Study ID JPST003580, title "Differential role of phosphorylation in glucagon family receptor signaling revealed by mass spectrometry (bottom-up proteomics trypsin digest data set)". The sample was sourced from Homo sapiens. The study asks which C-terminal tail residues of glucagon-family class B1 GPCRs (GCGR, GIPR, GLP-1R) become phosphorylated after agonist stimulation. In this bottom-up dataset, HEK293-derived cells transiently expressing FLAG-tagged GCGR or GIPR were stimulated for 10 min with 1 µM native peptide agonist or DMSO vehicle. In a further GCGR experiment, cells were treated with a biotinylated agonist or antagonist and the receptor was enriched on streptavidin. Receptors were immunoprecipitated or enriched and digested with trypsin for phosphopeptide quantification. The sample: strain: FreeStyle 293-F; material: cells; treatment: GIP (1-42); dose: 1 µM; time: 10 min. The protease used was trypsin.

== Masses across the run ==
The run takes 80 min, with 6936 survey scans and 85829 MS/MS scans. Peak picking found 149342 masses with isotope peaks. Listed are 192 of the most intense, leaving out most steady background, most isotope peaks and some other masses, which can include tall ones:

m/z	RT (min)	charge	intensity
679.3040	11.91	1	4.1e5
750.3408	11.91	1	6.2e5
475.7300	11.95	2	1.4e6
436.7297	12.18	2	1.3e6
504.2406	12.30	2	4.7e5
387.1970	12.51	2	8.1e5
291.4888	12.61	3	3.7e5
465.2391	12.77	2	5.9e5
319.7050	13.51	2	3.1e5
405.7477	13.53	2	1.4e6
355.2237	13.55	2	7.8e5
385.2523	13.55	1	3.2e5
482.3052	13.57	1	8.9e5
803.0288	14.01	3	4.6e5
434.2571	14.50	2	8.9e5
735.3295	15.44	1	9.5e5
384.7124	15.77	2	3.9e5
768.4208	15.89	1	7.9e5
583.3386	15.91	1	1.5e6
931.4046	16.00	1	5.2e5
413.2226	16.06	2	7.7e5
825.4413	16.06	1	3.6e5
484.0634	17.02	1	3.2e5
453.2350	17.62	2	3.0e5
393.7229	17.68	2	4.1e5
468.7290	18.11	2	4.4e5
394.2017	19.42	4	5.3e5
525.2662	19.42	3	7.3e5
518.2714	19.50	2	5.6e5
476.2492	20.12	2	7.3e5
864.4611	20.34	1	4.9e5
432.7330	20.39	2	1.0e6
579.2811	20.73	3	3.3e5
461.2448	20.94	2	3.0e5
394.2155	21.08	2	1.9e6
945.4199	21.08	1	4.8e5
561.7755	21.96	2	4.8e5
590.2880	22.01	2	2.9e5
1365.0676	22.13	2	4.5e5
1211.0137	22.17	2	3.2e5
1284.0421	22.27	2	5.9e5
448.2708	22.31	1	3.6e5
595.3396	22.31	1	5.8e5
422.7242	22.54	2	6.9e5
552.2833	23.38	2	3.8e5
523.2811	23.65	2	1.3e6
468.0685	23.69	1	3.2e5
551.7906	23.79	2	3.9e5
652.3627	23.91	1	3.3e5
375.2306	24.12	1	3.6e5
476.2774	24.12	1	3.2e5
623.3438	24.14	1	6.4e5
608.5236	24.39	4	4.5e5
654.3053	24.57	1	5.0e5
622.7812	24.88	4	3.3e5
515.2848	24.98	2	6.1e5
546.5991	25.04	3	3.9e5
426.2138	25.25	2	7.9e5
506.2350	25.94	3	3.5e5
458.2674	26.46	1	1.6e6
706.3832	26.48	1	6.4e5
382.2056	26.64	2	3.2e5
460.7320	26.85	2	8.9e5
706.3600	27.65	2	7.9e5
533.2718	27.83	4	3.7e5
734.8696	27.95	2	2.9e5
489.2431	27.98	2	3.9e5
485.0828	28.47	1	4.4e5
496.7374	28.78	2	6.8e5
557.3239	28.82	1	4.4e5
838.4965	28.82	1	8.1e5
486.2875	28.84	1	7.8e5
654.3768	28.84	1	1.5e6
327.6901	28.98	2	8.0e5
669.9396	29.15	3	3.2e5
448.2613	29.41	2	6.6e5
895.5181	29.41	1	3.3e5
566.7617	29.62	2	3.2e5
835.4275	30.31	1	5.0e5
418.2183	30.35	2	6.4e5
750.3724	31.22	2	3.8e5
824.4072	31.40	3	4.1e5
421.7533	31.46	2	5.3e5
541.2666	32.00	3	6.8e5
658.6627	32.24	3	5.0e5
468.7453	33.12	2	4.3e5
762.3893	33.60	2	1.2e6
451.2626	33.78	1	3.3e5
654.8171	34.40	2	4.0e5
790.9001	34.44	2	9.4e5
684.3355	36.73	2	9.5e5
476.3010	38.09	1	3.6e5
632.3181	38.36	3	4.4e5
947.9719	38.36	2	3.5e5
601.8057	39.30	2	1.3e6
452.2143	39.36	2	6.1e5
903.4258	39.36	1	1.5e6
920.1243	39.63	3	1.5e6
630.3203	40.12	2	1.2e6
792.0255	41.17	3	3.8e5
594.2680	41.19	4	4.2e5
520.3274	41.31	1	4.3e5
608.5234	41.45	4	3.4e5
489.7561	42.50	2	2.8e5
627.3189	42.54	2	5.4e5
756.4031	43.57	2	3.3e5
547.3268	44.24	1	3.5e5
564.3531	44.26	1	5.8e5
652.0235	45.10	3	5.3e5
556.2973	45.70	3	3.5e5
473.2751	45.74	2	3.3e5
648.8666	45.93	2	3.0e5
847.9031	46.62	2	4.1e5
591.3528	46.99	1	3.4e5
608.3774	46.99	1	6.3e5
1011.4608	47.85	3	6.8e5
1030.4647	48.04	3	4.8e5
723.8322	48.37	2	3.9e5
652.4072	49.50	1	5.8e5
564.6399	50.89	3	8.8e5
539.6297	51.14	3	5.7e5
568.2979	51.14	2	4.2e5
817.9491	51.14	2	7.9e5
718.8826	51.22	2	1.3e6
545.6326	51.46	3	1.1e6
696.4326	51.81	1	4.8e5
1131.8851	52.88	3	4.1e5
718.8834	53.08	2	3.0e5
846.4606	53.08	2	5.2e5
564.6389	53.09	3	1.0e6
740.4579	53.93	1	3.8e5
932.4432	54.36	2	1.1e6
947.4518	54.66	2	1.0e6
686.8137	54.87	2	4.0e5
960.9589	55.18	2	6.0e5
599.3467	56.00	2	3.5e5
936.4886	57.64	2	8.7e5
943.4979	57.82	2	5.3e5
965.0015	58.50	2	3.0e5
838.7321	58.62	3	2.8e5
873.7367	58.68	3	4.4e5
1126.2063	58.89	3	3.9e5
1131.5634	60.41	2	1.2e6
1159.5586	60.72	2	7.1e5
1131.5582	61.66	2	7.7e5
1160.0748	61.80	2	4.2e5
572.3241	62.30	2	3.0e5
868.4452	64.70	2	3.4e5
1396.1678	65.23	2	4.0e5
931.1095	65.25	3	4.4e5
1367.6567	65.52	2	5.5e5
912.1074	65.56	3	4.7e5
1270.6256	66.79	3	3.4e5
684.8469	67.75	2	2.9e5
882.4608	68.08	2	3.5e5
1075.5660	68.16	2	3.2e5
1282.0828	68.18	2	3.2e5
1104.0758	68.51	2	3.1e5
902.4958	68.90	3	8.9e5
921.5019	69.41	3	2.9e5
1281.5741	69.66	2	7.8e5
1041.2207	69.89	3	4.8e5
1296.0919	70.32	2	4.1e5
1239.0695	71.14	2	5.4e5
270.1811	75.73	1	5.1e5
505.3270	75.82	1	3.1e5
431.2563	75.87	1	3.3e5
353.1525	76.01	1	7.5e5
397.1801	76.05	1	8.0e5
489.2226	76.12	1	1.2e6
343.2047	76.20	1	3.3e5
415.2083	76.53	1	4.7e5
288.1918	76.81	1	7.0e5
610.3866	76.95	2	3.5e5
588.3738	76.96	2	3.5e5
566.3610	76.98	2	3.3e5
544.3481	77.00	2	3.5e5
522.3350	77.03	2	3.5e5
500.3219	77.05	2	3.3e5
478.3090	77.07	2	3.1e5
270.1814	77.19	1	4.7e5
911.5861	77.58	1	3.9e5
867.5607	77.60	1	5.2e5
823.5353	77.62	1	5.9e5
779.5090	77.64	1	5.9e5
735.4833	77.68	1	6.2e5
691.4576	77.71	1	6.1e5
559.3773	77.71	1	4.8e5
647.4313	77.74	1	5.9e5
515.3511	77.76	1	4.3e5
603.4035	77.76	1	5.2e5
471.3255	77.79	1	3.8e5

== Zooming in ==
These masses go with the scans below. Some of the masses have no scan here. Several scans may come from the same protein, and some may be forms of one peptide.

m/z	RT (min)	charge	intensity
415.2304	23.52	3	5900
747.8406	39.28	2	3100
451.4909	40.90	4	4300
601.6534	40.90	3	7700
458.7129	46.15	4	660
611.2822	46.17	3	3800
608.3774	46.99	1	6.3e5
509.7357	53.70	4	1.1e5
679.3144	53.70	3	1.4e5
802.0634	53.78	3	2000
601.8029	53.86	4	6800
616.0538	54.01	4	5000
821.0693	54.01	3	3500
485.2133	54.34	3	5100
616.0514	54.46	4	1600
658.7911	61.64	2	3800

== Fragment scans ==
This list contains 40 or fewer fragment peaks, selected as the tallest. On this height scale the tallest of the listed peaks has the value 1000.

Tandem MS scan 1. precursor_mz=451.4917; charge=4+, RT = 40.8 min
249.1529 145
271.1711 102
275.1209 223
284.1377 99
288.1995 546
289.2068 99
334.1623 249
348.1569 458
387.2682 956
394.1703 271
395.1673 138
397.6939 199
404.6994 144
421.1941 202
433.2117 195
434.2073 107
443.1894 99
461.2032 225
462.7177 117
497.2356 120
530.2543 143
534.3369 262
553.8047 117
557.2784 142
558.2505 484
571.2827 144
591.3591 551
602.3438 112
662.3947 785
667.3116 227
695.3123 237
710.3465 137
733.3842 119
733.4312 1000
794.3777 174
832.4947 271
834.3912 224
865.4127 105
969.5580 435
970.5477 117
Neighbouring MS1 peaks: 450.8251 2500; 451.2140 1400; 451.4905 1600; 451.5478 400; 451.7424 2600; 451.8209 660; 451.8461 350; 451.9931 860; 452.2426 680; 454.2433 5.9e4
Putative IDs:
1. YLPWHHHVAAGFVLR (prob. 99%)
Source protein: Gastric inhibitory polypeptide receptor (GIPR, P48546)
Peaks accounted for: 249.1529 a2, 271.1711 y2-NH3, 275.1209 int HH, 284.1377 int PW, 288.1995 y2, 387.2682 y3, 421.1941 int PWH, 461.2032 int WHH, 534.3369 y4, 553.8047 y10++, 558.2505 int PWHH, 571.2827 b9++, 591.3591 y5, 662.3947 y6, 695.3123 int PWHHH, 733.4312 y7, 794.3777 int PWHHHV, 832.4947 y8, 834.3912 b6, 969.5580 y9

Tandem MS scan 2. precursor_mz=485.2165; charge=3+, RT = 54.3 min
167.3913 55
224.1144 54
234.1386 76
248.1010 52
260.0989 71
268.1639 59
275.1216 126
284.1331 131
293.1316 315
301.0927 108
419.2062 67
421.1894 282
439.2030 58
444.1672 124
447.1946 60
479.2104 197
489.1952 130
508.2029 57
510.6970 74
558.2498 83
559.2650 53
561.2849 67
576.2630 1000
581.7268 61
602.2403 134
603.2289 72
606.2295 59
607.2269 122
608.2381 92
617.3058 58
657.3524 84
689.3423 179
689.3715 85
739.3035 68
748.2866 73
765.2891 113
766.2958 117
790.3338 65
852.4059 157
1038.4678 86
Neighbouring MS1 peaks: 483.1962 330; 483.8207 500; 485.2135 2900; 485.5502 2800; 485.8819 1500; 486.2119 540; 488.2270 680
Putative IDs:
1. ASC(cam)PWYLPWHH (prob. 99%)
Source protein: Gastric inhibitory polypeptide receptor (GIPR, P48546)
Peaks accounted for: 275.1216 y2-H2O, 293.1316 y2, 301.0927 b3-H2O, 444.1672 int C(cam)PW, 447.1946 int PWY, 479.2104 y3, 558.2498 y4-H2O, 576.2630 y4, 602.2403 b5, 607.2269 int C(cam)PWY, 689.3423 y5, 765.2891 b6, 852.4059 y6, 1038.4678 y7

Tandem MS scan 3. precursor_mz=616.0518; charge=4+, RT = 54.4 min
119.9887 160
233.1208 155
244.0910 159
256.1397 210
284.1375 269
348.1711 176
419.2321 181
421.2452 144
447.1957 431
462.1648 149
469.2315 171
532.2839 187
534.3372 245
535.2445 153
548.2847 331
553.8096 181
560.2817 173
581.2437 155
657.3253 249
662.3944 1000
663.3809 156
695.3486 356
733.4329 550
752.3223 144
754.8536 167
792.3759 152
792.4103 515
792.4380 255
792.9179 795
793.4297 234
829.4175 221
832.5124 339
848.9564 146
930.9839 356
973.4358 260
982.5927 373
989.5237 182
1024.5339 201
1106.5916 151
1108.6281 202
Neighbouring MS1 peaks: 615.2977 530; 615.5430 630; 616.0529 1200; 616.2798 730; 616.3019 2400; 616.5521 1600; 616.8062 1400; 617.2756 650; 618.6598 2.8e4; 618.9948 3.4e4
Putative IDs:
1. ASC(cam)PWYLPWH(cam)HHVAAGFVLR (prob. 30%)
Source protein: Gastric inhibitory polypeptide receptor (GIPR, P48546), if the peptide is right
Peaks accounted for: 534.3372 y4, 553.8096 y10++, 560.2817 int PWYL, 662.3944 y6, 733.4329 y7, 792.4103 y13++, 792.9179 y13++ iso1, 832.5124 y8, 848.9564 y14++

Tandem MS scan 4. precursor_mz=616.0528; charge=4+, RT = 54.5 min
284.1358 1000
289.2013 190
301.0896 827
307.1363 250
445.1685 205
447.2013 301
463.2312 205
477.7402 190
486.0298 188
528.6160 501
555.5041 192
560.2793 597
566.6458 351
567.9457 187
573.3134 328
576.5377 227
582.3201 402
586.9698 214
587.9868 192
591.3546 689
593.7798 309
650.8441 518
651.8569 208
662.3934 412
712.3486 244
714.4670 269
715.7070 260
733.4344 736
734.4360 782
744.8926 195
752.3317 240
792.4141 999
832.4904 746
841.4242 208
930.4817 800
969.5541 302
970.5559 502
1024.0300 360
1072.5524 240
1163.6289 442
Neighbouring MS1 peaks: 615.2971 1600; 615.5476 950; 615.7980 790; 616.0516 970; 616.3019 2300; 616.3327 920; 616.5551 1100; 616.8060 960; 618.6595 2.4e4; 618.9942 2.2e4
Putative IDs:
1. ASC(cam)PWYLPWHH(cam)HVAAGFVLR (prob. 35%)
Source protein: Gastric inhibitory polypeptide receptor (GIPR, P48546), if the peptide is right
Peaks accounted for: 284.1358 int PW, 301.0896 b3-H2O, 447.2013 int PWY, 463.2312 int WYL, 528.6160 y13+++, 560.2793 int PWYL, 576.5377 y18++++, 582.3201 y10++, 591.3546 y5, 650.8441 y11++, 662.3934 y6, 733.4344 y7, 752.3317 int PWHH(cam)H, 792.4141 y13++, 832.4904 y8, 930.4817 y15++, 969.5541 y9, 1163.6289 y10

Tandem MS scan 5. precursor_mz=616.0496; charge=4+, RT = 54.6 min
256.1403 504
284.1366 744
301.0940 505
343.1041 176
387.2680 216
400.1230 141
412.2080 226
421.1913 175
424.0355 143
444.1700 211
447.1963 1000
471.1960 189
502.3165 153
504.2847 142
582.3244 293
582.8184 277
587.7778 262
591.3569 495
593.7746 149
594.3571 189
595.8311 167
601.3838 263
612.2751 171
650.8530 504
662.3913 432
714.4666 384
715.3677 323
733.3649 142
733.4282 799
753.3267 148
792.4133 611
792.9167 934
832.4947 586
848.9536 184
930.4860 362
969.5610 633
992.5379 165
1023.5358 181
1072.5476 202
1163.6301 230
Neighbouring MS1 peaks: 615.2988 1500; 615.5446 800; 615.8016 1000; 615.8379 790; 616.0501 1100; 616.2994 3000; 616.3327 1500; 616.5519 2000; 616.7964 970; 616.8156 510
Compared with scan 1, this peptide measures about 658.23 Da heavier. Recurring here: scan 1's y3, y5, y6, y7, y8 and y9.
Putative IDs:
1. ASC(cam)PWYLPWHH(cam)HVAAGFVLR (prob. 70%)
2. ASC(cam)PWYLPWHHH(cam)VAAGFVLR (prob. 15%)
Source protein: Gastric inhibitory polypeptide receptor (GIPR, P48546)
Fragments explained for the leading candidate: 256.1403 int PW-CO, 284.1366 int PW, 301.0940 b3-H2O, 387.2680 y3, 421.1913 int PWH, 447.1963 int PWY, 582.3244 y10++, 591.3569 y5, 650.8530 y11++, 662.3913 y6, 733.4282 y7, 792.4133 y13++, 792.9167 y13++ iso1, 832.4947 y8, 848.9536 y14++, 930.4860 y15++, 969.5610 y9, 1023.5358 y16++, 1163.6301 y10

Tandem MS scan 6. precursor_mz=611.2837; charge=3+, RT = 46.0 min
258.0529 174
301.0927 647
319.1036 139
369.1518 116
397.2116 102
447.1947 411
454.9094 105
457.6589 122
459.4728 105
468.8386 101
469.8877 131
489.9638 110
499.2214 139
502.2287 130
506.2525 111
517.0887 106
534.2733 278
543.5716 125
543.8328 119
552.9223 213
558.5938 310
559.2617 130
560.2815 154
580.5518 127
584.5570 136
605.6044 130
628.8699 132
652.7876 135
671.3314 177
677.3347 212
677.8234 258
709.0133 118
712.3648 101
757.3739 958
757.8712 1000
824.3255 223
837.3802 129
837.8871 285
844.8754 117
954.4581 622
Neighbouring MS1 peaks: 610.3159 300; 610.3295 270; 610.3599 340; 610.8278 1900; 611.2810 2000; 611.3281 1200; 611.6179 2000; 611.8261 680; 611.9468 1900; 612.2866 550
Putative IDs:
1. ASC(cam)PWYLPWHHHVAA (prob. 90%)
Source protein: Gastric inhibitory polypeptide receptor (GIPR, P48546)
Peaks accounted for: 301.0927 b3-H2O, 319.1036 b3, 397.2116 y4, 447.1947 int PWY, 534.2733 y5, 558.5938 y13+++, 560.2815 int PWYL, 605.6044 precursor-NH3+++, 671.3314 y6, 757.3739 y12++, 757.8712 y12++ iso1, 837.3802 y13++, 954.4581 y8

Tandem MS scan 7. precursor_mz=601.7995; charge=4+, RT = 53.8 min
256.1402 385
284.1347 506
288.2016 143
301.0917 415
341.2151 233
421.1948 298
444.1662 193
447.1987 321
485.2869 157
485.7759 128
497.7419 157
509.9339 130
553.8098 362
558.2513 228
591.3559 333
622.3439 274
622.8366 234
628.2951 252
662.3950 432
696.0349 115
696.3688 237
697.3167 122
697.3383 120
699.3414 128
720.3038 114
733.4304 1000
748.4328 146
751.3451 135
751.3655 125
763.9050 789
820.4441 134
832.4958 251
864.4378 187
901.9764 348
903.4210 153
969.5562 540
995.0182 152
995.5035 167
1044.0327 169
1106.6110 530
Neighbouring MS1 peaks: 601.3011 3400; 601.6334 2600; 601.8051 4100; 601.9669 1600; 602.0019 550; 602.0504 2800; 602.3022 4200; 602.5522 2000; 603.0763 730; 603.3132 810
Relative to scan 1, this peptide measures about 601.23 Da heavier. The peaks in common include that scan's y2, y5, y6, y7, y8, y9 and y10++.
Putative IDs:
1. ASC(cam)PWYLPWHHHVAAGFVLR (prob. 99%)
Source protein: Gastric inhibitory polypeptide receptor (GIPR, P48546)
Peaks accounted for: 256.1402 int PW-CO, 284.1347 int PW, 288.2016 y2, 301.0917 b3-H2O, 421.1948 int PWH, 444.1662 int C(cam)PW, 447.1987 int PWY, 485.2869 y9++, 553.8098 y10++, 558.2513 int PWHH, 591.3559 y5, 622.3439 y11++, 662.3950 y6, 696.0349 y17+++, 696.3688 y17+++ iso1, 733.4304 y7, 763.9050 y13++, 820.4441 y14++, 832.4958 y8, 901.9764 y15++, 969.5562 y9, 995.0182 y16++, 1106.6110 y10

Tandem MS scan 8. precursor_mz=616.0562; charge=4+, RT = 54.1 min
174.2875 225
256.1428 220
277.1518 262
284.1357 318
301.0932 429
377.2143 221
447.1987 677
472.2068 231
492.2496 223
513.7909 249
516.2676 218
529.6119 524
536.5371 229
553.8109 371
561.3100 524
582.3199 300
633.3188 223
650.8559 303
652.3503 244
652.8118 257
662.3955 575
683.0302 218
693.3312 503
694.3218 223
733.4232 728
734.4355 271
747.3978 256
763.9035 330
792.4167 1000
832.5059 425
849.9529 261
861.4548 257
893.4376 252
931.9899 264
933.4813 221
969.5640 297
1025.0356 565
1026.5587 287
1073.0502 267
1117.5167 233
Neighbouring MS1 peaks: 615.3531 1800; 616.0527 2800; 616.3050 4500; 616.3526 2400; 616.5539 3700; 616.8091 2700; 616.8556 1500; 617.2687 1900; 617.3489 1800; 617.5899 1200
Putative IDs:
1. ASC(cam)PWYLPWH(cam)HHVAAGFVLR (prob. 15%)
2. ASC(cam)PWYLPWHH(cam)HVAAGFVLR (prob. 15%)
3. ASC(cam)PWYLPWHHH(cam)VAAGFVLR (prob. 5%)
Source protein: Gastric inhibitory polypeptide receptor (GIPR, P48546), if the peptide is right
Fragments explained for the leading candidate: 301.0932 b3-H2O, 447.1987 int PWY, 553.8109 y10++, 650.8559 y11++, 662.3955 y6, 733.4232 y7, 792.4167 y13++, 832.5059 y8, 969.5640 y9

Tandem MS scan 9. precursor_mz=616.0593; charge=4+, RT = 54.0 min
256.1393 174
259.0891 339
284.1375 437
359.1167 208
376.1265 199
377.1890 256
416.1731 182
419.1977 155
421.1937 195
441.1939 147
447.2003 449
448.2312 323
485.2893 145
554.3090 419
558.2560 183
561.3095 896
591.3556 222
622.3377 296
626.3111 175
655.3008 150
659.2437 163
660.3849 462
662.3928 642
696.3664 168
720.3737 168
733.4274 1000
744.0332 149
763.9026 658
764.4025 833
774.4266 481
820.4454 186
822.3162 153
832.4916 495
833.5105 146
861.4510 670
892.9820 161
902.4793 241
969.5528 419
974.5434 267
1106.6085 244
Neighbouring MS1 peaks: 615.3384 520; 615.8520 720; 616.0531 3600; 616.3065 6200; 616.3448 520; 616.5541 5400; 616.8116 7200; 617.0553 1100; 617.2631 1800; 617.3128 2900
Against scan 7, the neutral mass is about 57.04 Da heavier. The peaks in common include scan 7's y6, y7, y8, y9, y10, y11++, y13++ and y14++.
Putative IDs:
1. (cam)-ASC(cam)PWYLPWHHHVAAGFVLR (prob. 60%)
Source protein: Gastric inhibitory polypeptide receptor (GIPR, P48546), if the peptide is right
Peaks accounted for: 376.1265 b3, 421.1937 int PWH, 447.2003 int PWY, 558.2560 int PWHH, 591.3556 y5, 622.3377 y11++, 662.3928 y6, 733.4274 y7, 763.9026 y13++, 764.4025 y13++ iso1, 820.4454 y14++, 822.3162 b6, 832.4916 y8, 969.5528 y9, 1106.6085 y10

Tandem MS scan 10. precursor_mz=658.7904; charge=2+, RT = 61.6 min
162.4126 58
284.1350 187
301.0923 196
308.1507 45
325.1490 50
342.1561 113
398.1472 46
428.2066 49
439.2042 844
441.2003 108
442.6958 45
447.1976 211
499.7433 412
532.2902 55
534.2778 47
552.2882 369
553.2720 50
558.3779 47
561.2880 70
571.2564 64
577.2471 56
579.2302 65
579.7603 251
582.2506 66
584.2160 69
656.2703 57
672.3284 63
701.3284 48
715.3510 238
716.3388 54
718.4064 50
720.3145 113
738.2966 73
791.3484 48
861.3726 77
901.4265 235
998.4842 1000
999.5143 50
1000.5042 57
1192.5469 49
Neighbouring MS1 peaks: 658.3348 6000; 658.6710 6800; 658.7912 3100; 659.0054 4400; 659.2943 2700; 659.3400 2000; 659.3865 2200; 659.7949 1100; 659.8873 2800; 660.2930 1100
Against scan 2, the neutral mass is about 137.06 Da lighter. Shifted by that mass: that scan's y3 to 342.1561 (y2 here), y4 to 439.2042 (y3 here), y5 to 552.2882 (y4 here), y6 to 715.3510 (y5 here), y7 to 901.4265 (y6 here).
Putative IDs:
1. ASC(cam)PWYLPWH (prob. 99%)
Source protein: Gastric inhibitory polypeptide receptor (GIPR, P48546)
Peaks accounted for: 284.1350 int PW, 301.0923 b3-H2O, 342.1561 y2, 398.1472 b4-H2O, 439.2042 y3, 447.1976 int PWY, 499.7433 y7++, 534.2778 y4-H2O, 552.2882 y4, 579.7603 y8++, 584.2160 b5-H2O, 715.3510 y5, 901.4265 y6, 998.4842 y7

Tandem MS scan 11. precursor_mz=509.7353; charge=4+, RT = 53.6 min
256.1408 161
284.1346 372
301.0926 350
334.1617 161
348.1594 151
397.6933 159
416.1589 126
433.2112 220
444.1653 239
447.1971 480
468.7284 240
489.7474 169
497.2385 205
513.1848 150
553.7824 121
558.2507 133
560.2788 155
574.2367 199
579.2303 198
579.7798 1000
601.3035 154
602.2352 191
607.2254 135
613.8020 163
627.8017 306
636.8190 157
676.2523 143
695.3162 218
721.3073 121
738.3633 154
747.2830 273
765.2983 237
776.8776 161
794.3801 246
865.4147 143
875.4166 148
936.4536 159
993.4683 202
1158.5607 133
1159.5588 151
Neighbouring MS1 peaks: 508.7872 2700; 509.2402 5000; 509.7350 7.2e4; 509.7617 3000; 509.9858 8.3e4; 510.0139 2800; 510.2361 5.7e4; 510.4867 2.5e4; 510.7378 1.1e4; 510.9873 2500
Against scan 6, this peptide measures about 204.08 Da heavier. Shifted by that mass: that scan's y4 to 601.3035 (y6 here), y5 to 738.3633 (y7 here), y6 to 875.4166 (y8 here), y8 to 1158.5607 (y10 here).
Putative IDs:
1. ASC(cam)PWYLPWHHHVAAGF (prob. 90%)
Source protein: Gastric inhibitory polypeptide receptor (GIPR, P48546)
Peaks accounted for: 301.0926 b3-H2O, 416.1589 b4, 444.1653 int C(cam)PW, 447.1971 int PWY, 558.2507 int PWHH, 574.2367 a5, 579.7798 y10++, 601.3035 y6, 602.2352 b5, 607.2254 int C(cam)PWY, 695.3162 int PWHHH, 738.3633 y7, 747.2830 b6-H2O, 765.2983 b6, 794.3801 int PWHHHV, 875.4166 y8, 1158.5607 y10, 1159.5588 y10 iso1

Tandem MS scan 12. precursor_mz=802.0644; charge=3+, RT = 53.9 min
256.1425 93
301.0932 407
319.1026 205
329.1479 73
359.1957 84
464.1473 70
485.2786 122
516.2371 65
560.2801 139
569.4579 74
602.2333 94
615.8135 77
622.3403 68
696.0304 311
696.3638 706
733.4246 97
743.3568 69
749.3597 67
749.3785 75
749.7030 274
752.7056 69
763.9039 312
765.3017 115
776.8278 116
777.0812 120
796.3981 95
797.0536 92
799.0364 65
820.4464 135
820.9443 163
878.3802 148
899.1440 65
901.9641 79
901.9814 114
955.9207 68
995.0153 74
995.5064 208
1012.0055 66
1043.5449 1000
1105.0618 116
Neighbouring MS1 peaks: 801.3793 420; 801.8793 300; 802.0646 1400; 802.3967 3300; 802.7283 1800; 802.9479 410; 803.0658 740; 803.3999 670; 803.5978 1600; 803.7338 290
Same neutral mass as scan 7, in a different charge state and at about the same time. The peaks in common include scan 7's y7, y9++, y11++, y13++, y14++, y15++, y16++ and y17+++.
Putative IDs:
1. ASC(cam)PWYLPWHHHVAAGFVLR (prob. 90%)
Source protein: Gastric inhibitory polypeptide receptor (GIPR, P48546)
Peaks accounted for: 301.0932 b3-H2O, 319.1026 b3, 485.2786 y9++, 560.2801 int PWYL, 602.2333 b5, 622.3403 y11++, 696.0304 y17+++, 696.3638 y17+++ iso1, 733.4246 y7, 749.3785 y18+++, 763.9039 y13++, 765.3017 b6, 796.3981 precursor-NH3+++, 820.4464 y14++, 820.9443 y14++ iso1, 878.3802 b7, 901.9814 y15++, 995.0153 y16++, 1043.5449 y17++

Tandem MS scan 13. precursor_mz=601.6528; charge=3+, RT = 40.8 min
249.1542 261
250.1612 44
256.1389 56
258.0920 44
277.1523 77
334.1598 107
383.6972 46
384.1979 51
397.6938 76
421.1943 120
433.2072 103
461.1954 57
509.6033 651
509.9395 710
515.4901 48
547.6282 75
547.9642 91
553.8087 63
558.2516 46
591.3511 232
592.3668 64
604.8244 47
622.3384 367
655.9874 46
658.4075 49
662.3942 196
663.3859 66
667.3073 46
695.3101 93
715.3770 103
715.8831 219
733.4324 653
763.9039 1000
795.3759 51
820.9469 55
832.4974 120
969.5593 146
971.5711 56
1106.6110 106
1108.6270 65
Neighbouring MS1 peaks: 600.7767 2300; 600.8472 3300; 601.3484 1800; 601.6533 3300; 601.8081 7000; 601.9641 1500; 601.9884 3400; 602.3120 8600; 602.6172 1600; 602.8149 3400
The same neutral mass as scan 1, at another charge and at about the same time. The peaks in common include scan 1's y5, y6, y7, y8, y9 and y10++.
Putative IDs:
1. YLPWHHHVAAGFVLR (prob. 99%)
Source protein: Gastric inhibitory polypeptide receptor (GIPR, P48546)
Peaks accounted for: 249.1542 a2, 277.1523 b2, 421.1943 int PWH, 509.6033 y13+++, 509.9395 y13+++ iso1, 553.8087 y10++, 558.2516 int PWHH, 591.3511 y5, 622.3384 y11++, 662.3942 y6, 695.3101 int PWHHH, 715.3770 y12++, 733.4324 y7, 763.9039 y13++, 832.4974 y8, 969.5593 y9, 1106.6110 y10

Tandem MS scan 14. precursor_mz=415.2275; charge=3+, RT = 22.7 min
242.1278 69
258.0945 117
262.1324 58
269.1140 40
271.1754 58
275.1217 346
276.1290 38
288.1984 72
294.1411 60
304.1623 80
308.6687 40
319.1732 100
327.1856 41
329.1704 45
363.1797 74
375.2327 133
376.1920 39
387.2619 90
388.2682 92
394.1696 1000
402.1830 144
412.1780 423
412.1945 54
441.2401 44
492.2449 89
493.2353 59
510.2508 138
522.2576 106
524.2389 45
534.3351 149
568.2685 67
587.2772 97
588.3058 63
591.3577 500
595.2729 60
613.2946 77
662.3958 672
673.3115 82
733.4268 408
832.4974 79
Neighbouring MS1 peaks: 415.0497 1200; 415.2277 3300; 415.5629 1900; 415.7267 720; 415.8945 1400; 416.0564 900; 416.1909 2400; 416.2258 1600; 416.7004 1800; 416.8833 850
Relative to scan 13, this peptide measures about 559.28 Da lighter. The peaks in common include scan 13's y5, y6, y7 and y8.
Putative IDs:
1. HHHVAAGFVLR (prob. 99%)
Source protein: Gastric inhibitory polypeptide receptor (GIPR, P48546)
Peaks accounted for: 271.1754 y2-NH3, 275.1217 b2, 276.1290 int AGF, 288.1984 y2, 304.1623 int GFV, 387.2619 y3, 394.1696 b3-H2O, 412.1780 b3, 493.2353 b4-H2O, 534.3351 y4, 591.3577 y5, 662.3958 y6, 733.4268 y7, 832.4974 y8

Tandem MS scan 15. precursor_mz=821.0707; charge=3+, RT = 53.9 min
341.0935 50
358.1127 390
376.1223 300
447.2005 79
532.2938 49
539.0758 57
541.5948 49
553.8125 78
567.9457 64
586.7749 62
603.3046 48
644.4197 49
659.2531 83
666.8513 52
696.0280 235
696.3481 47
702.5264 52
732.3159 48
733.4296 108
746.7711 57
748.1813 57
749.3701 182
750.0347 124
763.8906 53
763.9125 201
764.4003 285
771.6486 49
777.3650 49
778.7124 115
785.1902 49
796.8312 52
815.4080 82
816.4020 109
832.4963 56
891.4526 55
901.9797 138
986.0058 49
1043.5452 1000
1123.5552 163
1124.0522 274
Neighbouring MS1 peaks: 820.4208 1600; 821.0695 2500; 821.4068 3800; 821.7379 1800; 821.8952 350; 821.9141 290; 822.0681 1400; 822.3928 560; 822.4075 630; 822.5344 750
Putative IDs:
1. (cam)-ASC(cam)PWYLPWHHHVAAGFVLR (prob. 40%)
Source protein: Gastric inhibitory polypeptide receptor (GIPR, P48546), if the peptide is right
Peaks accounted for: 358.1127 b3-H2O, 376.1223 b3, 447.2005 int PWY, 553.8125 y10++, 659.2531 b5, 696.0280 y17+++, 733.4296 y7, 749.3701 y18+++, 763.9125 y13++, 815.4080 precursor-NH3+++, 832.4963 y8, 901.9797 y15++, 1043.5452 y17++, 1123.5552 y18++, 1124.0522 y18++ iso1

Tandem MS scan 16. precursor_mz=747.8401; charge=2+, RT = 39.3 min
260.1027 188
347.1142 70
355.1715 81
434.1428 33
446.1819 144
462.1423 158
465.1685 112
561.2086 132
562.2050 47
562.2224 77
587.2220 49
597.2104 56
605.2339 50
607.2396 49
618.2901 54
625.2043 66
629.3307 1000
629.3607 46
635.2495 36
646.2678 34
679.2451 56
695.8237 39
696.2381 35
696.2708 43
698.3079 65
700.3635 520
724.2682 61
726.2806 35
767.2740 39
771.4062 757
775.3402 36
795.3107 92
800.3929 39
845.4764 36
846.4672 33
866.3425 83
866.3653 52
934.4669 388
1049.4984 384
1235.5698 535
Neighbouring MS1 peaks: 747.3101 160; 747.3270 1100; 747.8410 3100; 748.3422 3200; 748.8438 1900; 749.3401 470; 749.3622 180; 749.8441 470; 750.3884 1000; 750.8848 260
Putative IDs:
1. VC(cam)WDYAAPNATAR (prob. 99%)
Source protein: Gastric inhibitory polypeptide receptor (GIPR, P48546)
Peaks accounted for: 260.1027 b2, 347.1142 int C(cam)W, 446.1819 b3, 462.1423 int C(cam)WD, 561.2086 b4, 618.2901 y11++, 625.2043 int C(cam)WDY, 629.3307 y6, 696.2708 a5, 698.3079 y12++, 700.3635 y7, 724.2682 b5, 771.4062 y8, 795.3107 b6, 866.3425 b7, 934.4669 y9, 1049.4984 y10, 1235.5698 y11

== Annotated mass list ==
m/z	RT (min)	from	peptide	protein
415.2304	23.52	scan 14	HHHVAAGFVLR	GIPR
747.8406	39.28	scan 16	VC(cam)WDYAAPNATAR	GIPR
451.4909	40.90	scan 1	YLPWHHHVAAGFVLR	GIPR
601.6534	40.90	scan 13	YLPWHHHVAAGFVLR	GIPR
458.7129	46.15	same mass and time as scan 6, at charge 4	ASC(cam)PWYLPWHHHVAA	GIPR
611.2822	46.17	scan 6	ASC(cam)PWYLPWHHHVAA	GIPR
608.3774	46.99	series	likely a PEG-type polymer or detergent, one of a series 44.026 Da apart in neutral mass	-
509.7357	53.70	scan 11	ASC(cam)PWYLPWHHHVAAGF	GIPR
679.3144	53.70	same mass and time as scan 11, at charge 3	ASC(cam)PWYLPWHHHVAAGF	GIPR
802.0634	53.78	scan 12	ASC(cam)PWYLPWHHHVAAGFVLR	GIPR
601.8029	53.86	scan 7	ASC(cam)PWYLPWHHHVAAGFVLR	GIPR
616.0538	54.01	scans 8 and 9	(cam)-ASC(cam)PWYLPWHHHVAAGFVLR (uncertain)	GIPR, if the peptide is right
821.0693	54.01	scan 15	(cam)-ASC(cam)PWYLPWHHHVAAGFVLR (only a guess)	GIPR, if the peptide is right
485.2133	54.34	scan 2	ASC(cam)PWYLPWHH	GIPR
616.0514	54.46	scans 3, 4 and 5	ASC(cam)PWYLPWHH(cam)HVAAGFVLR (site uncertain)	GIPR
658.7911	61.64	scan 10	ASC(cam)PWYLPWH	GIPR

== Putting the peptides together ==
- Scans 1, 2, 5, 6, 7, 10, 11, 12, 13, 14 and 16: 8 peptides of Gastric inhibitory polypeptide receptor (GIPR, P48546). These scans cover residues 69-101 of its 466 residues. Scans 3, 4, 8, 9 and 15 may belong here too.